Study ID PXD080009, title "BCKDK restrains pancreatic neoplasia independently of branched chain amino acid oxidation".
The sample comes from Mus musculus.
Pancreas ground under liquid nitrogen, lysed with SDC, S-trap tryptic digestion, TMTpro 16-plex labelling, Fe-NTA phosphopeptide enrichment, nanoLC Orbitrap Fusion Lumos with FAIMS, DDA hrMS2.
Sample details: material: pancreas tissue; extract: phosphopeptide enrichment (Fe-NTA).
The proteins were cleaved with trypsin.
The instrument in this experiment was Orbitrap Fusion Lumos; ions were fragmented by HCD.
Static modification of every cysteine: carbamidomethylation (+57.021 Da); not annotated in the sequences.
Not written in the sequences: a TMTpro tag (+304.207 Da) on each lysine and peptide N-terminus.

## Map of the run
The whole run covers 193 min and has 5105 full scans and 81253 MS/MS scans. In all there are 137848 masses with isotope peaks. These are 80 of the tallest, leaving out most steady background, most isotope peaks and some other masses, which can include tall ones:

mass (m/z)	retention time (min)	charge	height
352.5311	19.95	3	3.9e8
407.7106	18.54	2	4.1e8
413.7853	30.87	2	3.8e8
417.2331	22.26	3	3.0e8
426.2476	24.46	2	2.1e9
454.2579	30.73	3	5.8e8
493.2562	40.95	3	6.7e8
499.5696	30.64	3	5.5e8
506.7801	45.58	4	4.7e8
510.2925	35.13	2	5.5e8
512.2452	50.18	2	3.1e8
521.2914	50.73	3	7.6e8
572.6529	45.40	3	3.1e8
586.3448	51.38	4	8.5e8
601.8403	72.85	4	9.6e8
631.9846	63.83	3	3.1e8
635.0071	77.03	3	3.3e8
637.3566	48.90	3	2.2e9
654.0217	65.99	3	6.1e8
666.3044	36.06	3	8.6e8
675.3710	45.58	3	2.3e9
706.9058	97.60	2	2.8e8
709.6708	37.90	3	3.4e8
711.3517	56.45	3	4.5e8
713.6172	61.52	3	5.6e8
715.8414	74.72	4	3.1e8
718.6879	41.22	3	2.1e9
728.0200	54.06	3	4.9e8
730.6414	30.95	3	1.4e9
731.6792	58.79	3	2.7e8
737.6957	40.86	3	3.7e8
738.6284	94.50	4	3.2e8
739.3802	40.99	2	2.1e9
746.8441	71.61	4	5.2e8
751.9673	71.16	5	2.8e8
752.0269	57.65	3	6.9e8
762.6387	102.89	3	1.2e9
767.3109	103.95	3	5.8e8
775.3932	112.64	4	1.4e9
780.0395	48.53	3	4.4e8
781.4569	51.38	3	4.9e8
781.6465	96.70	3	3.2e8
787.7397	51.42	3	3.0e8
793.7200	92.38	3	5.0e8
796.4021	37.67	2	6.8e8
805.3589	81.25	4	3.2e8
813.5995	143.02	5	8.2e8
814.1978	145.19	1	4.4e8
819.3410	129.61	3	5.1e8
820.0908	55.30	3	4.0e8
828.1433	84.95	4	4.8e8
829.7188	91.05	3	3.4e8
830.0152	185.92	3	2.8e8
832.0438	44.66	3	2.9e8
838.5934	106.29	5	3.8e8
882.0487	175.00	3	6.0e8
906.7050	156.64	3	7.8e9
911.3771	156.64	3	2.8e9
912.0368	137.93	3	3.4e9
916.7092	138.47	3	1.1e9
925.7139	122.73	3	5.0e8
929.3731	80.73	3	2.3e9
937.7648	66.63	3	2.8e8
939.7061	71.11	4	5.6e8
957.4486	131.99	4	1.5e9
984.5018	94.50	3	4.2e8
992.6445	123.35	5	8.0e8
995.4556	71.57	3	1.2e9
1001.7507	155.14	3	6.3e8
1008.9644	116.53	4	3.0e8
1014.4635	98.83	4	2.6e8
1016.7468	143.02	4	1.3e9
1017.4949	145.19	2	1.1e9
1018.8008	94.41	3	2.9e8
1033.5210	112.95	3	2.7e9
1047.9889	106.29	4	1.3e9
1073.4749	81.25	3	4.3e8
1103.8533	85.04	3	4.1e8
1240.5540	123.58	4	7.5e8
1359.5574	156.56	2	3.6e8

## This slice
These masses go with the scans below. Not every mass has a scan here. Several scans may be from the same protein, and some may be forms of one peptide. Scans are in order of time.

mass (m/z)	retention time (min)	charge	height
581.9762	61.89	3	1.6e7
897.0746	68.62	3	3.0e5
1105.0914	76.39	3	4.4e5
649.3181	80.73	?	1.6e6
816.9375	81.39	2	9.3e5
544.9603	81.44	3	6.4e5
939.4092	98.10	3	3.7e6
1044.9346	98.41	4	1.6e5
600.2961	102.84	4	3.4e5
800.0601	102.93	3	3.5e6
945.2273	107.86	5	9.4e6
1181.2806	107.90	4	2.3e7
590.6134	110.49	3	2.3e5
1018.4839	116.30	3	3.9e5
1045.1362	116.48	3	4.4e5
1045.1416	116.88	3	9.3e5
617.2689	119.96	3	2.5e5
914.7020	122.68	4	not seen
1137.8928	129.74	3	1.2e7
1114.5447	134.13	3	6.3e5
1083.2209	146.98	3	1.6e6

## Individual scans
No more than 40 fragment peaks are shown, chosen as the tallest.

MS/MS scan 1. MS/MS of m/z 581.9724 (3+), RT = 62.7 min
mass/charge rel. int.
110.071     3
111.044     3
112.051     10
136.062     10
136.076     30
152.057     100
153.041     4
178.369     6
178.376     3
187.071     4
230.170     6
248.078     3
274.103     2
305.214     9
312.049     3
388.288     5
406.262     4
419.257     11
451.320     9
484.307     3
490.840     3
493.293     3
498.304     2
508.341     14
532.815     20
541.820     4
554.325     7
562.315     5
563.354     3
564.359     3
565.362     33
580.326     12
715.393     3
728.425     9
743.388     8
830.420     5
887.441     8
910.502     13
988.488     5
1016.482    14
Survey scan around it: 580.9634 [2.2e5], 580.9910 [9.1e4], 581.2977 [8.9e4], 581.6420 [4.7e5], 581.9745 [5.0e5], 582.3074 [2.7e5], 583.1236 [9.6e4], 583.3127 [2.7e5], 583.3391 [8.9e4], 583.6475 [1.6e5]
Fragment annotation: y3 565.362; imm. Y 136.076; y2 508.341; b7 1016.482; b3 580.326; y4 728.425; y1 451.320; cleaved tag 305.214; b6 887.441; b4 743.388; b5 830.420; a7 988.488; b3-H2O 562.315; b1 406.262; a4 715.393; b2 493.293; int(SGE) 274.103
Top hit: TSSYSGEYGGK (99%)
Source protein: Zymogen granule membrane protein 16 (Zg16, Q8K0C5)

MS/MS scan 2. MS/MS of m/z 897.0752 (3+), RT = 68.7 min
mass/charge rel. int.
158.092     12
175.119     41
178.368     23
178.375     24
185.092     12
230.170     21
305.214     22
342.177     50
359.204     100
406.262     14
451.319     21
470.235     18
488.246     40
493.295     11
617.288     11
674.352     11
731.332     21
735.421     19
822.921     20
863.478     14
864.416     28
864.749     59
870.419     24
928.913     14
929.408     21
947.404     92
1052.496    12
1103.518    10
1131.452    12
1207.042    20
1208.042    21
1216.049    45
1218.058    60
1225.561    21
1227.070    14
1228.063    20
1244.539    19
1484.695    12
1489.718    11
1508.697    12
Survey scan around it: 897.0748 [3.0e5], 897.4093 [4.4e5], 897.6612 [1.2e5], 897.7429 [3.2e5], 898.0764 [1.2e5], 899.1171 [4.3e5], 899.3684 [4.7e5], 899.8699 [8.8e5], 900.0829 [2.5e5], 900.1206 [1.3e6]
Fragment annotation: y3 359.204; y8 947.404; precursor-H3PO4^3+i 864.749; y3-NH3 342.177; y1 175.119; y4 488.246; precursor-H3PO4^3 864.416; cleaved tag 305.214; y16-H3PO4^2+i 929.408; y6 731.332; b12-H3PO4^2 822.921; b4 735.421; y11-H3PO4 1244.539; y4-H2O 470.235; b1 406.262; y16-H3PO4^2 928.913; b5 863.478; y1-NH3 158.092; b16-H3PO4^2 1052.496; int(PS) 185.092; y10-H3PO4 1131.452; b9^2 674.352; b2 493.295; y5 617.288
Top hit: TSLEQCPARLS[Phospho]DSENEEPSR (98%)
Source protein: E3 ubiquitin-protein ligase RNF169 (Rnf169, E9Q7F2)

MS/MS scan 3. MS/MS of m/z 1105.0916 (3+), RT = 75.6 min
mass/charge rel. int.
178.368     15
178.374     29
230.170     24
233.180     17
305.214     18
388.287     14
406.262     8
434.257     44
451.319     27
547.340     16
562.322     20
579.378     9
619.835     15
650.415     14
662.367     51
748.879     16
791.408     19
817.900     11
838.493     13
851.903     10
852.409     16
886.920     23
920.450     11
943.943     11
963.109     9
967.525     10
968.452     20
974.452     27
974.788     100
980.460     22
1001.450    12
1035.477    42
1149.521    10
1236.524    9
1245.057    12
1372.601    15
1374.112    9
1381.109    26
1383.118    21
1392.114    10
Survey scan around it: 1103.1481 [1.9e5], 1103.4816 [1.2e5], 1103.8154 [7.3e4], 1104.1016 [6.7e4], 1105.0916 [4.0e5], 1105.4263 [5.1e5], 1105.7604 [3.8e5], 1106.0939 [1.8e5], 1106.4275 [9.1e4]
Fragment annotation: nothing assigned
Top hit: no confident match

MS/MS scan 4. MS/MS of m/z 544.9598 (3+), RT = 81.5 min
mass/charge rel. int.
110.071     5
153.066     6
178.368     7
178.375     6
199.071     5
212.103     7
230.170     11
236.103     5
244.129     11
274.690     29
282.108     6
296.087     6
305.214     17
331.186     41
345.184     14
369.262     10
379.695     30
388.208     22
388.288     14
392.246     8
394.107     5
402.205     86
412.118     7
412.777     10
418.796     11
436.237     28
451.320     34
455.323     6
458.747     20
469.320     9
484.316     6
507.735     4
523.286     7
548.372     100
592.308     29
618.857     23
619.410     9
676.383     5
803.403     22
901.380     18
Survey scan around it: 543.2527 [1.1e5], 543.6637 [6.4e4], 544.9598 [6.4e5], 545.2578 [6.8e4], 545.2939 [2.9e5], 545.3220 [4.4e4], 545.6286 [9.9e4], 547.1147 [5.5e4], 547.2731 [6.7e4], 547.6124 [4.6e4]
Fragment annotation: y2 548.372; y1 451.320; y2^2 274.690; b3-H3PO4 592.308; b5-H3PO4 803.403; b5 901.380; cleaved tag 305.214; y3 619.410; b1 392.246; b2 523.286
Top hit: SMS[Phospho]PNLAPK (99%)
Source protein: PCF11 cleavage and polyadenylation factor subunit (Pcf11, A0A9S4HM55)

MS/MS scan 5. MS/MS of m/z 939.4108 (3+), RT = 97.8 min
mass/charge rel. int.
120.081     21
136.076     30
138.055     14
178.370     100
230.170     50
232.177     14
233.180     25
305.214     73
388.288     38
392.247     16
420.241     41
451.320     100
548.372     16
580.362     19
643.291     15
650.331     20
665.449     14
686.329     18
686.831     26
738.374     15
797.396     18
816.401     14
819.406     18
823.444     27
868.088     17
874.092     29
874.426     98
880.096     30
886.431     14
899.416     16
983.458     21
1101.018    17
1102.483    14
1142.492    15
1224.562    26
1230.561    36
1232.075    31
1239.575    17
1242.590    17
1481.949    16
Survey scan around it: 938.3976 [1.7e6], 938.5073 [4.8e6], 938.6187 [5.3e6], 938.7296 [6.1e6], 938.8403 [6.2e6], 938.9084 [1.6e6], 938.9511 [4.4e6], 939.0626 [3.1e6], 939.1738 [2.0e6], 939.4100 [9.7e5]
Fragment annotation: y1 451.320; cleaved tag 305.214; b1 420.241; imm. Y 136.076; y4 823.444; b9-H3PO4^2+i 686.831; imm. F 120.081; b6 983.458; b3 650.331; y2 580.362; b9-H3PO4^2 686.329; b4 797.396; a1 392.247
Top hit: DETFGEYRS[Phospho]LES[Phospho]DNEEK (95%)
Source protein: Neural cell adhesion molecule L1 (L1cam, P11627)

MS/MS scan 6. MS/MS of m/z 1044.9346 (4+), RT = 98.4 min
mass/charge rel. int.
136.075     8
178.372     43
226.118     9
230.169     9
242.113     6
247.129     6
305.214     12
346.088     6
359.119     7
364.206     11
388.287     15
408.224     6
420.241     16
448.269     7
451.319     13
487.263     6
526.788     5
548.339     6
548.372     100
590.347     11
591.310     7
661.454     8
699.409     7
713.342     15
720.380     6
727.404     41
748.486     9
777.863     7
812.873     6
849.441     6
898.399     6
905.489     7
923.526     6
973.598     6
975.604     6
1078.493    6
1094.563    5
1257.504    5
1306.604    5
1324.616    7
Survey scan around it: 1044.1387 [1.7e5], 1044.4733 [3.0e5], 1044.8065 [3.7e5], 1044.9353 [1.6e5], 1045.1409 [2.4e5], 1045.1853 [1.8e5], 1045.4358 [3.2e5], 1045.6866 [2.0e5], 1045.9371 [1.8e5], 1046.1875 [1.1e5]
Fragment annotation: b4 727.404; b1 420.241; b10^2 713.342; cleaved tag 305.214; b4^2 364.206; b3 590.347; int(DQD) 359.119; b8^2 591.310; y5-NH3 905.489; a4 699.409; b11^2 777.863; y9 1324.616; b14-H3PO4^2 898.399; y2 247.129; int(DGDK) 720.380; int(DDD) 346.088; b6 923.526; y7 1094.563; b7^2 526.788; y9-H2O 1306.604
Top hit: DLGHPVEEEDES[Phospho]GDQEDDDDEIDDGDKDQDI (90%)
Source protein: General vesicular transport factor p115 (Uso1, Q9Z1Z0)

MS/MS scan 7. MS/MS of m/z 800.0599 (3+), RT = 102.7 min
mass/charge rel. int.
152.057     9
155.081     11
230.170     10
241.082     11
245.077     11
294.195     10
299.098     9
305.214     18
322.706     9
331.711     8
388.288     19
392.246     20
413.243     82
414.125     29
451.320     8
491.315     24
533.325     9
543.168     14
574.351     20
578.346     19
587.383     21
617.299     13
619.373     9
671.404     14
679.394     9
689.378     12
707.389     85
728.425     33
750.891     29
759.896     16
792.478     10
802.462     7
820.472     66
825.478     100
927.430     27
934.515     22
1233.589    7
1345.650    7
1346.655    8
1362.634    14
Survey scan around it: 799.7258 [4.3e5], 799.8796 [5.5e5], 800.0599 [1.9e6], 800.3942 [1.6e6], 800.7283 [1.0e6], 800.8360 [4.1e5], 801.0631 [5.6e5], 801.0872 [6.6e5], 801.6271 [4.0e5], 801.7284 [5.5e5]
Fragment annotation: y5 825.478; b4 707.389; y5^2 413.243; b5 820.472; y4 728.425; b2 491.315; b6 934.515; int(PGK) 587.383; b1 392.246; b3 578.346; cleaved tag 305.214; y3 671.404; b10-H3PO4 1362.634; b4-H2O 689.378; int(DE) 245.077; int(PG) 155.081; a5 792.478; a4 679.394; b9-H3PO4 1233.589; b5-H2O 802.462
Top hit: SVSEINS[Phospho]DDELPGKGY (99%)
Source protein: TATA element modulatory factor (Tmf1, B9EKI3)

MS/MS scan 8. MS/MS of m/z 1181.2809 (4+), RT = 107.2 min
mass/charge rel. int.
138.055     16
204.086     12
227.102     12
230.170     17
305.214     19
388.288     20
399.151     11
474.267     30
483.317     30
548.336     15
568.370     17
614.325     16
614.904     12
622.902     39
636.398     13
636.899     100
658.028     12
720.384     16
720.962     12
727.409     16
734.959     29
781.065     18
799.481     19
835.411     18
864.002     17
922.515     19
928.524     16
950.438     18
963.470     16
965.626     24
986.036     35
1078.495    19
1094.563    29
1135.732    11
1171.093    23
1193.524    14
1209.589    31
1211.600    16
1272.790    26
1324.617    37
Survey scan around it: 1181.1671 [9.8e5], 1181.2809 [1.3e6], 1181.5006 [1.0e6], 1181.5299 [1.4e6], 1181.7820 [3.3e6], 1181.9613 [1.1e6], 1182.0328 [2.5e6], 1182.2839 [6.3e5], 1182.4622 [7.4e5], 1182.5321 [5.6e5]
Compared with scan 6, this peptide measures about 545.39 Da heavier. Recurring here: scan 6's y7 and y9. Shifted by that mass, divided by the ion's charge: that scan's b1 to 965.626 (b3 here), b3 to 1135.732 (b5 here), b4 to 1272.790 (b6 here), b4^2 to 636.899 (b6^2 here), b7^2 to 799.481 (b9^2 here).
Fragment annotation: b6^2 636.899; y9 1324.617; b12^2 986.036; y8 1209.589; b3^2 483.317; b8^2 734.959; y7 1094.563; b6 1272.790; b3 965.626; b16-H3PO4^2 1171.093; cleaved tag 305.214; y5 922.515; b9^2 799.481; b5^2 568.370; b10^2 864.002; b11^2 928.524; int(DGDK) 720.384; int(KD) 548.336; b5 1135.732
Top hit: LKDLGHPVEEEDES[Phospho]GDQEDDDDEIDDGDKDQDI (90%)
Source protein: General vesicular transport factor p115 (Uso1, Q9Z1Z0)

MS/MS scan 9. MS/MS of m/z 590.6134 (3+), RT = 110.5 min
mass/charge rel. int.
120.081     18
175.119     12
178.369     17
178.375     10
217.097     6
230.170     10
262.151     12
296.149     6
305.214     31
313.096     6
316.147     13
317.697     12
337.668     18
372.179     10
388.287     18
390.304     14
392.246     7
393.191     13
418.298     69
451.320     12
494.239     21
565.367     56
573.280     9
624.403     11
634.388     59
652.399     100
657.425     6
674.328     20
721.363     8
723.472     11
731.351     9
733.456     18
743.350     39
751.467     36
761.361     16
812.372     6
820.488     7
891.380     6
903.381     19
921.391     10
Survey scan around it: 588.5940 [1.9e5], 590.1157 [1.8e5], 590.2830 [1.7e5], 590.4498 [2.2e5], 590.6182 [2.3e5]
Fragment annotation: b3 652.399; b1 418.298; b3-H2O 634.388; b2 565.367; b4 751.467; cleaved tag 305.214; y4 494.239; y6-H3PO4 674.328; y6-H3PO4^2 337.668; b4-H2O 733.456; imm. F 120.081; y7-H3PO4 761.361; a1 390.304; y3 393.191; y2 262.151; y1 175.119; a4 723.472; a3 624.403; y8-H3PO4 921.391; y5-H2O 573.280; y5^2 296.149
Top hit: LFSVCST[Phospho]PTMSR (95%)
Source protein: TATA element modulatory factor (Tmf1, B9EKI3)

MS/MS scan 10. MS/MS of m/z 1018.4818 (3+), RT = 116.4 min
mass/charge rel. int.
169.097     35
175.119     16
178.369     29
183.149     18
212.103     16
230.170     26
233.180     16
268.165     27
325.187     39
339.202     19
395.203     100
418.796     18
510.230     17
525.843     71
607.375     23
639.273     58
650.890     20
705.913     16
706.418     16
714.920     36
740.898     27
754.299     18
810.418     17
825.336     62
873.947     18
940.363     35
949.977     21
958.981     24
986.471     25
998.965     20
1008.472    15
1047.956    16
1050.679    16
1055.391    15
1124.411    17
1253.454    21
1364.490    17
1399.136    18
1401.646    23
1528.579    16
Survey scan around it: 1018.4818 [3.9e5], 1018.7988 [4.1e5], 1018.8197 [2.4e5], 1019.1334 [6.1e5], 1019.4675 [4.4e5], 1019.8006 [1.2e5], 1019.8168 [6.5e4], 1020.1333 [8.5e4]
Fragment annotation: b9^2 740.898
Top hit: EKEAAGGNDSS[Phospho]GATS[Phospho]PINPAVALE (20%); else EKEAAGGNDS[Phospho]SGATS[Phospho]PINPAVALE (20%); else EKEAAGGNDSSGAT[Phospho]S[Phospho]PINPAVALE (10%); else something else (50%)
Source protein: Neural cell adhesion molecule L1 (L1cam, P11627), if the peptide is right

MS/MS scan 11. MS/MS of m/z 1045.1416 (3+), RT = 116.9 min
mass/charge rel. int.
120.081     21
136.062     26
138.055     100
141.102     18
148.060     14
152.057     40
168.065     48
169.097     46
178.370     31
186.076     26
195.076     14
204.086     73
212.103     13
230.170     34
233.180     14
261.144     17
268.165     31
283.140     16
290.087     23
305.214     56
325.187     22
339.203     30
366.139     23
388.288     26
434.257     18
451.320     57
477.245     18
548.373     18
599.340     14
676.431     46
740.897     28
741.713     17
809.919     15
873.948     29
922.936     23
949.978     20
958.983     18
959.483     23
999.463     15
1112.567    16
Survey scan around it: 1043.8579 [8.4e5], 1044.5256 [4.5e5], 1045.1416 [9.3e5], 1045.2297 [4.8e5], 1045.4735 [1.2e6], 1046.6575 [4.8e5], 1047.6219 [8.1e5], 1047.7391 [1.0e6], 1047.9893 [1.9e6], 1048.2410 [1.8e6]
Fragment annotation: cleaved tag 305.214; b9^2 740.897; b13-H3PO4^2 922.936; b1 434.257; y2 261.144; y6 599.340; y1 148.060
Top hit: EKEAAGGNDS[Phospho]S[Phospho]GATS[Phospho]PINPAVALE (65%); else EKEAAGGNDSS[Phospho]GAT[Phospho]S[Phospho]PINPAVALE (10%); else EKEAAGGNDS[Phospho]SGAT[Phospho]S[Phospho]PINPAVALE (5%); else EKEAAGGNDS[Phospho]S[Phospho]GAT[Phospho]SPINPAVALE (5%)
Source protein: Neural cell adhesion molecule L1 (L1cam, P11627)

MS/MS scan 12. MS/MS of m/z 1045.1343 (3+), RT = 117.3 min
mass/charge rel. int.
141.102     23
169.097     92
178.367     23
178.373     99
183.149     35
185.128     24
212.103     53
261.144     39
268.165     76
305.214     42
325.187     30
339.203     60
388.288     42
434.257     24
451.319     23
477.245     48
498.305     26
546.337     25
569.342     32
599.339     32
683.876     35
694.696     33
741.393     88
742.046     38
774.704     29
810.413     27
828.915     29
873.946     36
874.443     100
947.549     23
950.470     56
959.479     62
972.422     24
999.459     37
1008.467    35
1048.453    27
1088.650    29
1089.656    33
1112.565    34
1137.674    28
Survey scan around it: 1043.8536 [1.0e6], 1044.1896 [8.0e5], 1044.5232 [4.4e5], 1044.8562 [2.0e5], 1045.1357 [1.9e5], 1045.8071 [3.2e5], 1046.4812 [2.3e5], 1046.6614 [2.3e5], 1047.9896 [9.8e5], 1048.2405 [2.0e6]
Fragment annotation: cleaved tag 305.214; y2 261.144; y6 599.339; b5^2 569.342; b5 1137.674; b3^2 498.305; b1 434.257
Top hit: EKEAAGGNDS[Phospho]S[Phospho]GATS[Phospho]PINPAVALE (30%); else EKEAAGGNDS[Phospho]SGAT[Phospho]S[Phospho]PINPAVALE (10%); else EKEAAGGNDSS[Phospho]GAT[Phospho]S[Phospho]PINPAVALE (10%); else something else (50%)
Source protein: Neural cell adhesion molecule L1 (L1cam, P11627), if the peptide is right

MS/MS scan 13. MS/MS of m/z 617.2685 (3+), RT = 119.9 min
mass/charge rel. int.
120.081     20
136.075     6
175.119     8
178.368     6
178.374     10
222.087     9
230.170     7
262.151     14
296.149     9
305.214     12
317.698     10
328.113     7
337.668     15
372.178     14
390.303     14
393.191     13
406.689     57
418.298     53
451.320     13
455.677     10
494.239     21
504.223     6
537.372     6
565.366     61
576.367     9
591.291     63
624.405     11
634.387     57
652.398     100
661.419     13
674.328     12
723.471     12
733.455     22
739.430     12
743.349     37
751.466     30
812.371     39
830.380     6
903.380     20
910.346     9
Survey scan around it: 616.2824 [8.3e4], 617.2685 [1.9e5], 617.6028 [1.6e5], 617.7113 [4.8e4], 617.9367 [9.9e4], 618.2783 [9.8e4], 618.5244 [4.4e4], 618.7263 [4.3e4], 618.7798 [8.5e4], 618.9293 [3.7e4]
Relative to scan 9, this peptide measures about 79.97 Da heavier. Recurring here: that scan's b2, b3, b4, y1, y2, y3, y4 and y5^2.
Fragment annotation: b3 652.398; y5 591.291; b2 565.366; b3-H2O 634.387; b1 418.298; b4 751.466; b4-H2O 733.455; y4 494.239; imm. F 120.081; y6-H3PO4^2 337.668; y2 262.151; a1 390.303; y3 393.191; a4 723.471; cleaved tag 305.214; y6-H3PO4 674.328; a3 624.405; y5^2 296.149; y1 175.119; a2 537.372
Top hit: LFSVCS[Phospho]T[Phospho]PTMSR (98%)
Source protein: TATA element modulatory factor (Tmf1, B9EKI3)

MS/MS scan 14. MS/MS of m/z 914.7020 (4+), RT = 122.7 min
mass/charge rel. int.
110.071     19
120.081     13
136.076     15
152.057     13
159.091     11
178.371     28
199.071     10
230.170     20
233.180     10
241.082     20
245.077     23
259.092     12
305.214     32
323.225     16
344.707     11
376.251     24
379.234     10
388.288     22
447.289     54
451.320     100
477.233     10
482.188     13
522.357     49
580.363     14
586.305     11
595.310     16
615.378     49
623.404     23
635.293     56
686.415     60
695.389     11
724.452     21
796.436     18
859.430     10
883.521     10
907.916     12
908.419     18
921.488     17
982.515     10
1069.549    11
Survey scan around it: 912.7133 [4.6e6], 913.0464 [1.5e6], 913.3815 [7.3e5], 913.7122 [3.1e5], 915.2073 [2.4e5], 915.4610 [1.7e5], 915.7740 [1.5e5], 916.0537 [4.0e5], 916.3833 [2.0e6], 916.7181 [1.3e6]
Fragment annotation: y1 451.320; b9^2 635.293; cleaved tag 305.214; imm. H 110.071; b14^2+i 908.419; y4 796.436; y14^2 921.488; imm. Y 136.076; y2 580.363; b14^2 907.916; y6 1069.549; b4-H3PO4^2 344.707; b9-H3PO4^2 586.305; y3 695.389; imm. W 159.091; int(PPLA) 379.234; y5 982.515
Top hit: GTRS[Phospho]PSPSDPDYGLPPLAGHSLSWTDEK (70%); else GTRSPS[Phospho]PSDPDYGLPPLAGHSLSWTDEK (10%); else GT[Phospho]RSPSPSDPDYGLPPLAGHSLSWTDEK (10%)
Source protein: Pancreas transcription factor 1 subunit alpha (Ptf1a, Q9QX98)

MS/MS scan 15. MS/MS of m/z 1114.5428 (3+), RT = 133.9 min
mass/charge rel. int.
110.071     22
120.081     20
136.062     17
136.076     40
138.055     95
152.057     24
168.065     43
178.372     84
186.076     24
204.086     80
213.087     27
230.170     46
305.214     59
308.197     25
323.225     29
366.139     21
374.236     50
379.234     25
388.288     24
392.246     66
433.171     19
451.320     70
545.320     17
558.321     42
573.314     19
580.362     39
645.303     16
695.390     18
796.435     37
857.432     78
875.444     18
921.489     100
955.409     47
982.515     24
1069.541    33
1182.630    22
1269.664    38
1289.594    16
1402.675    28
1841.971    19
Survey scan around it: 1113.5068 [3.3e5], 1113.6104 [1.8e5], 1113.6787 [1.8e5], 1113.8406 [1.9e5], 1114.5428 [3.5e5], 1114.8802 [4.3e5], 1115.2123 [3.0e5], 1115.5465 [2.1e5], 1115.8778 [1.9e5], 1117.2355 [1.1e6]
Fragment annotation: y14^2 921.489; b6-H3PO4 857.432; y1 451.320; b1 392.246; cleaved tag 305.214; b6 955.409; b3-H3PO4 558.321; imm. Y 136.076; y2 580.362; y8 1269.664; y4 796.435; y6 1069.541; b11-H3PO4 1402.675; int(DP) 213.087; int(PPLA) 379.234; int(LPP) 308.197; y5 982.515; imm. H 110.071; y7 1182.630; y14 1841.971; int(PDYG) 433.171; int(PPLAGH) 573.314; y3 695.390; b10-H3PO4 1289.594
Top hit: SPS[Phospho]PSDPDYGLPPLAGHSLSWTDEK (85%); else S[Phospho]PSPSDPDYGLPPLAGHSLSWTDEK (5%)
Source protein: Pancreas transcription factor 1 subunit alpha (Ptf1a, Q9QX98)

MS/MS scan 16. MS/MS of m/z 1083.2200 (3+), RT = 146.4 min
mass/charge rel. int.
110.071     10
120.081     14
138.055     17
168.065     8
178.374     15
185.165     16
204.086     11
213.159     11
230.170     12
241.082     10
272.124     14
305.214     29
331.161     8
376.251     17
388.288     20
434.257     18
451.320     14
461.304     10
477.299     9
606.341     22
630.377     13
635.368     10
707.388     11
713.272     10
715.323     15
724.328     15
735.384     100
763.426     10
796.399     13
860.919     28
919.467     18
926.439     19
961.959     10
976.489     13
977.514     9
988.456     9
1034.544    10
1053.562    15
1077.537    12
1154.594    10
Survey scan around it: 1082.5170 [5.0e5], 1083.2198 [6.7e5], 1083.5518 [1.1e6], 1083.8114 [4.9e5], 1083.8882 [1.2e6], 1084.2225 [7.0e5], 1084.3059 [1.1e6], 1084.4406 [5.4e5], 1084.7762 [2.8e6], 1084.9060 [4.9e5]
Fragment annotation: nothing assigned
Top hit: unknown

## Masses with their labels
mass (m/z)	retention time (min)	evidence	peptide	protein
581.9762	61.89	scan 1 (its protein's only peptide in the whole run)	TSSYSGEYGGK	Zg16 (rests on one peptide)
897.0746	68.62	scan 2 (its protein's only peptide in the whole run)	TSLEQCPARLS[Phospho]DSENEEPSR	Rnf169 (rests on one peptide)
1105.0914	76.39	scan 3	unlabelled	-
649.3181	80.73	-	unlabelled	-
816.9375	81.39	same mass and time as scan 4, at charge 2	SMS[Phospho]PNLAPK	Pcf11
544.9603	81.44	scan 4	SMS[Phospho]PNLAPK	Pcf11
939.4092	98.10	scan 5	DETFGEYRS[Phospho]LES[Phospho]DNEEK	L1cam
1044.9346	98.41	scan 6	DLGHPVEEEDES[Phospho]GDQEDDDDEIDDGDKDQDI	Uso1
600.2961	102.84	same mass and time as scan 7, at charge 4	SVSEINS[Phospho]DDELPGKGY	Tmf1
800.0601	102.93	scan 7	SVSEINS[Phospho]DDELPGKGY	Tmf1
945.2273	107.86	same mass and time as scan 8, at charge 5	LKDLGHPVEEEDES[Phospho]GDQEDDDDEIDDGDKDQDI	Uso1
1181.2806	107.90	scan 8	LKDLGHPVEEEDES[Phospho]GDQEDDDDEIDDGDKDQDI	Uso1
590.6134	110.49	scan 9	LFSVCST[Phospho]PTMSR	Tmf1
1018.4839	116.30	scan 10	EKEAAGGNDSS[Phospho]GATS[Phospho]PINPAVALE (only a guess)	L1cam, if the peptide is right
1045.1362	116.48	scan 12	EKEAAGGNDS[Phospho]S[Phospho]GATS[Phospho]PINPAVALE (only a guess)	L1cam, if the peptide is right
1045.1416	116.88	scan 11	EKEAAGGNDS[Phospho]S[Phospho]GATS[Phospho]PINPAVALE (site uncertain)	L1cam
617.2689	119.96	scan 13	LFSVCS[Phospho]T[Phospho]PTMSR	Tmf1
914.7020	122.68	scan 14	GTRS[Phospho]PSPSDPDYGLPPLAGHSLSWTDEK (site uncertain)	Ptf1a
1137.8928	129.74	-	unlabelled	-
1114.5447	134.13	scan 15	SPS[Phospho]PSDPDYGLPPLAGHSLSWTDEK (site uncertain)	Ptf1a
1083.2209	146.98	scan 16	unlabelled	-

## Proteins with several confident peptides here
- Scans 5 and 11: 2 peptides of Neural cell adhesion molecule L1 (L1cam, P11627). These scans cover residues 1173-1189 and 1237-1260 of its 1260 residues. Scans 10 and 12 may belong here too.
- Scans 6 and 8: 2 peptides of General vesicular transport factor p115 (Uso1, Q9Z1Z0). These scans cover residues 927-959 of its 959 residues.
- Scans 7, 9 and 13: 2 peptides of TATA element modulatory factor (Tmf1, B9EKI3). These scans cover residues 334-349 and 921-932 of its 1091 residues.
- Scans 14 and 15: 2 peptides of Pancreas transcription factor 1 subunit alpha (Ptf1a, Q9QX98). These scans cover residues 257-284 of its 324 residues.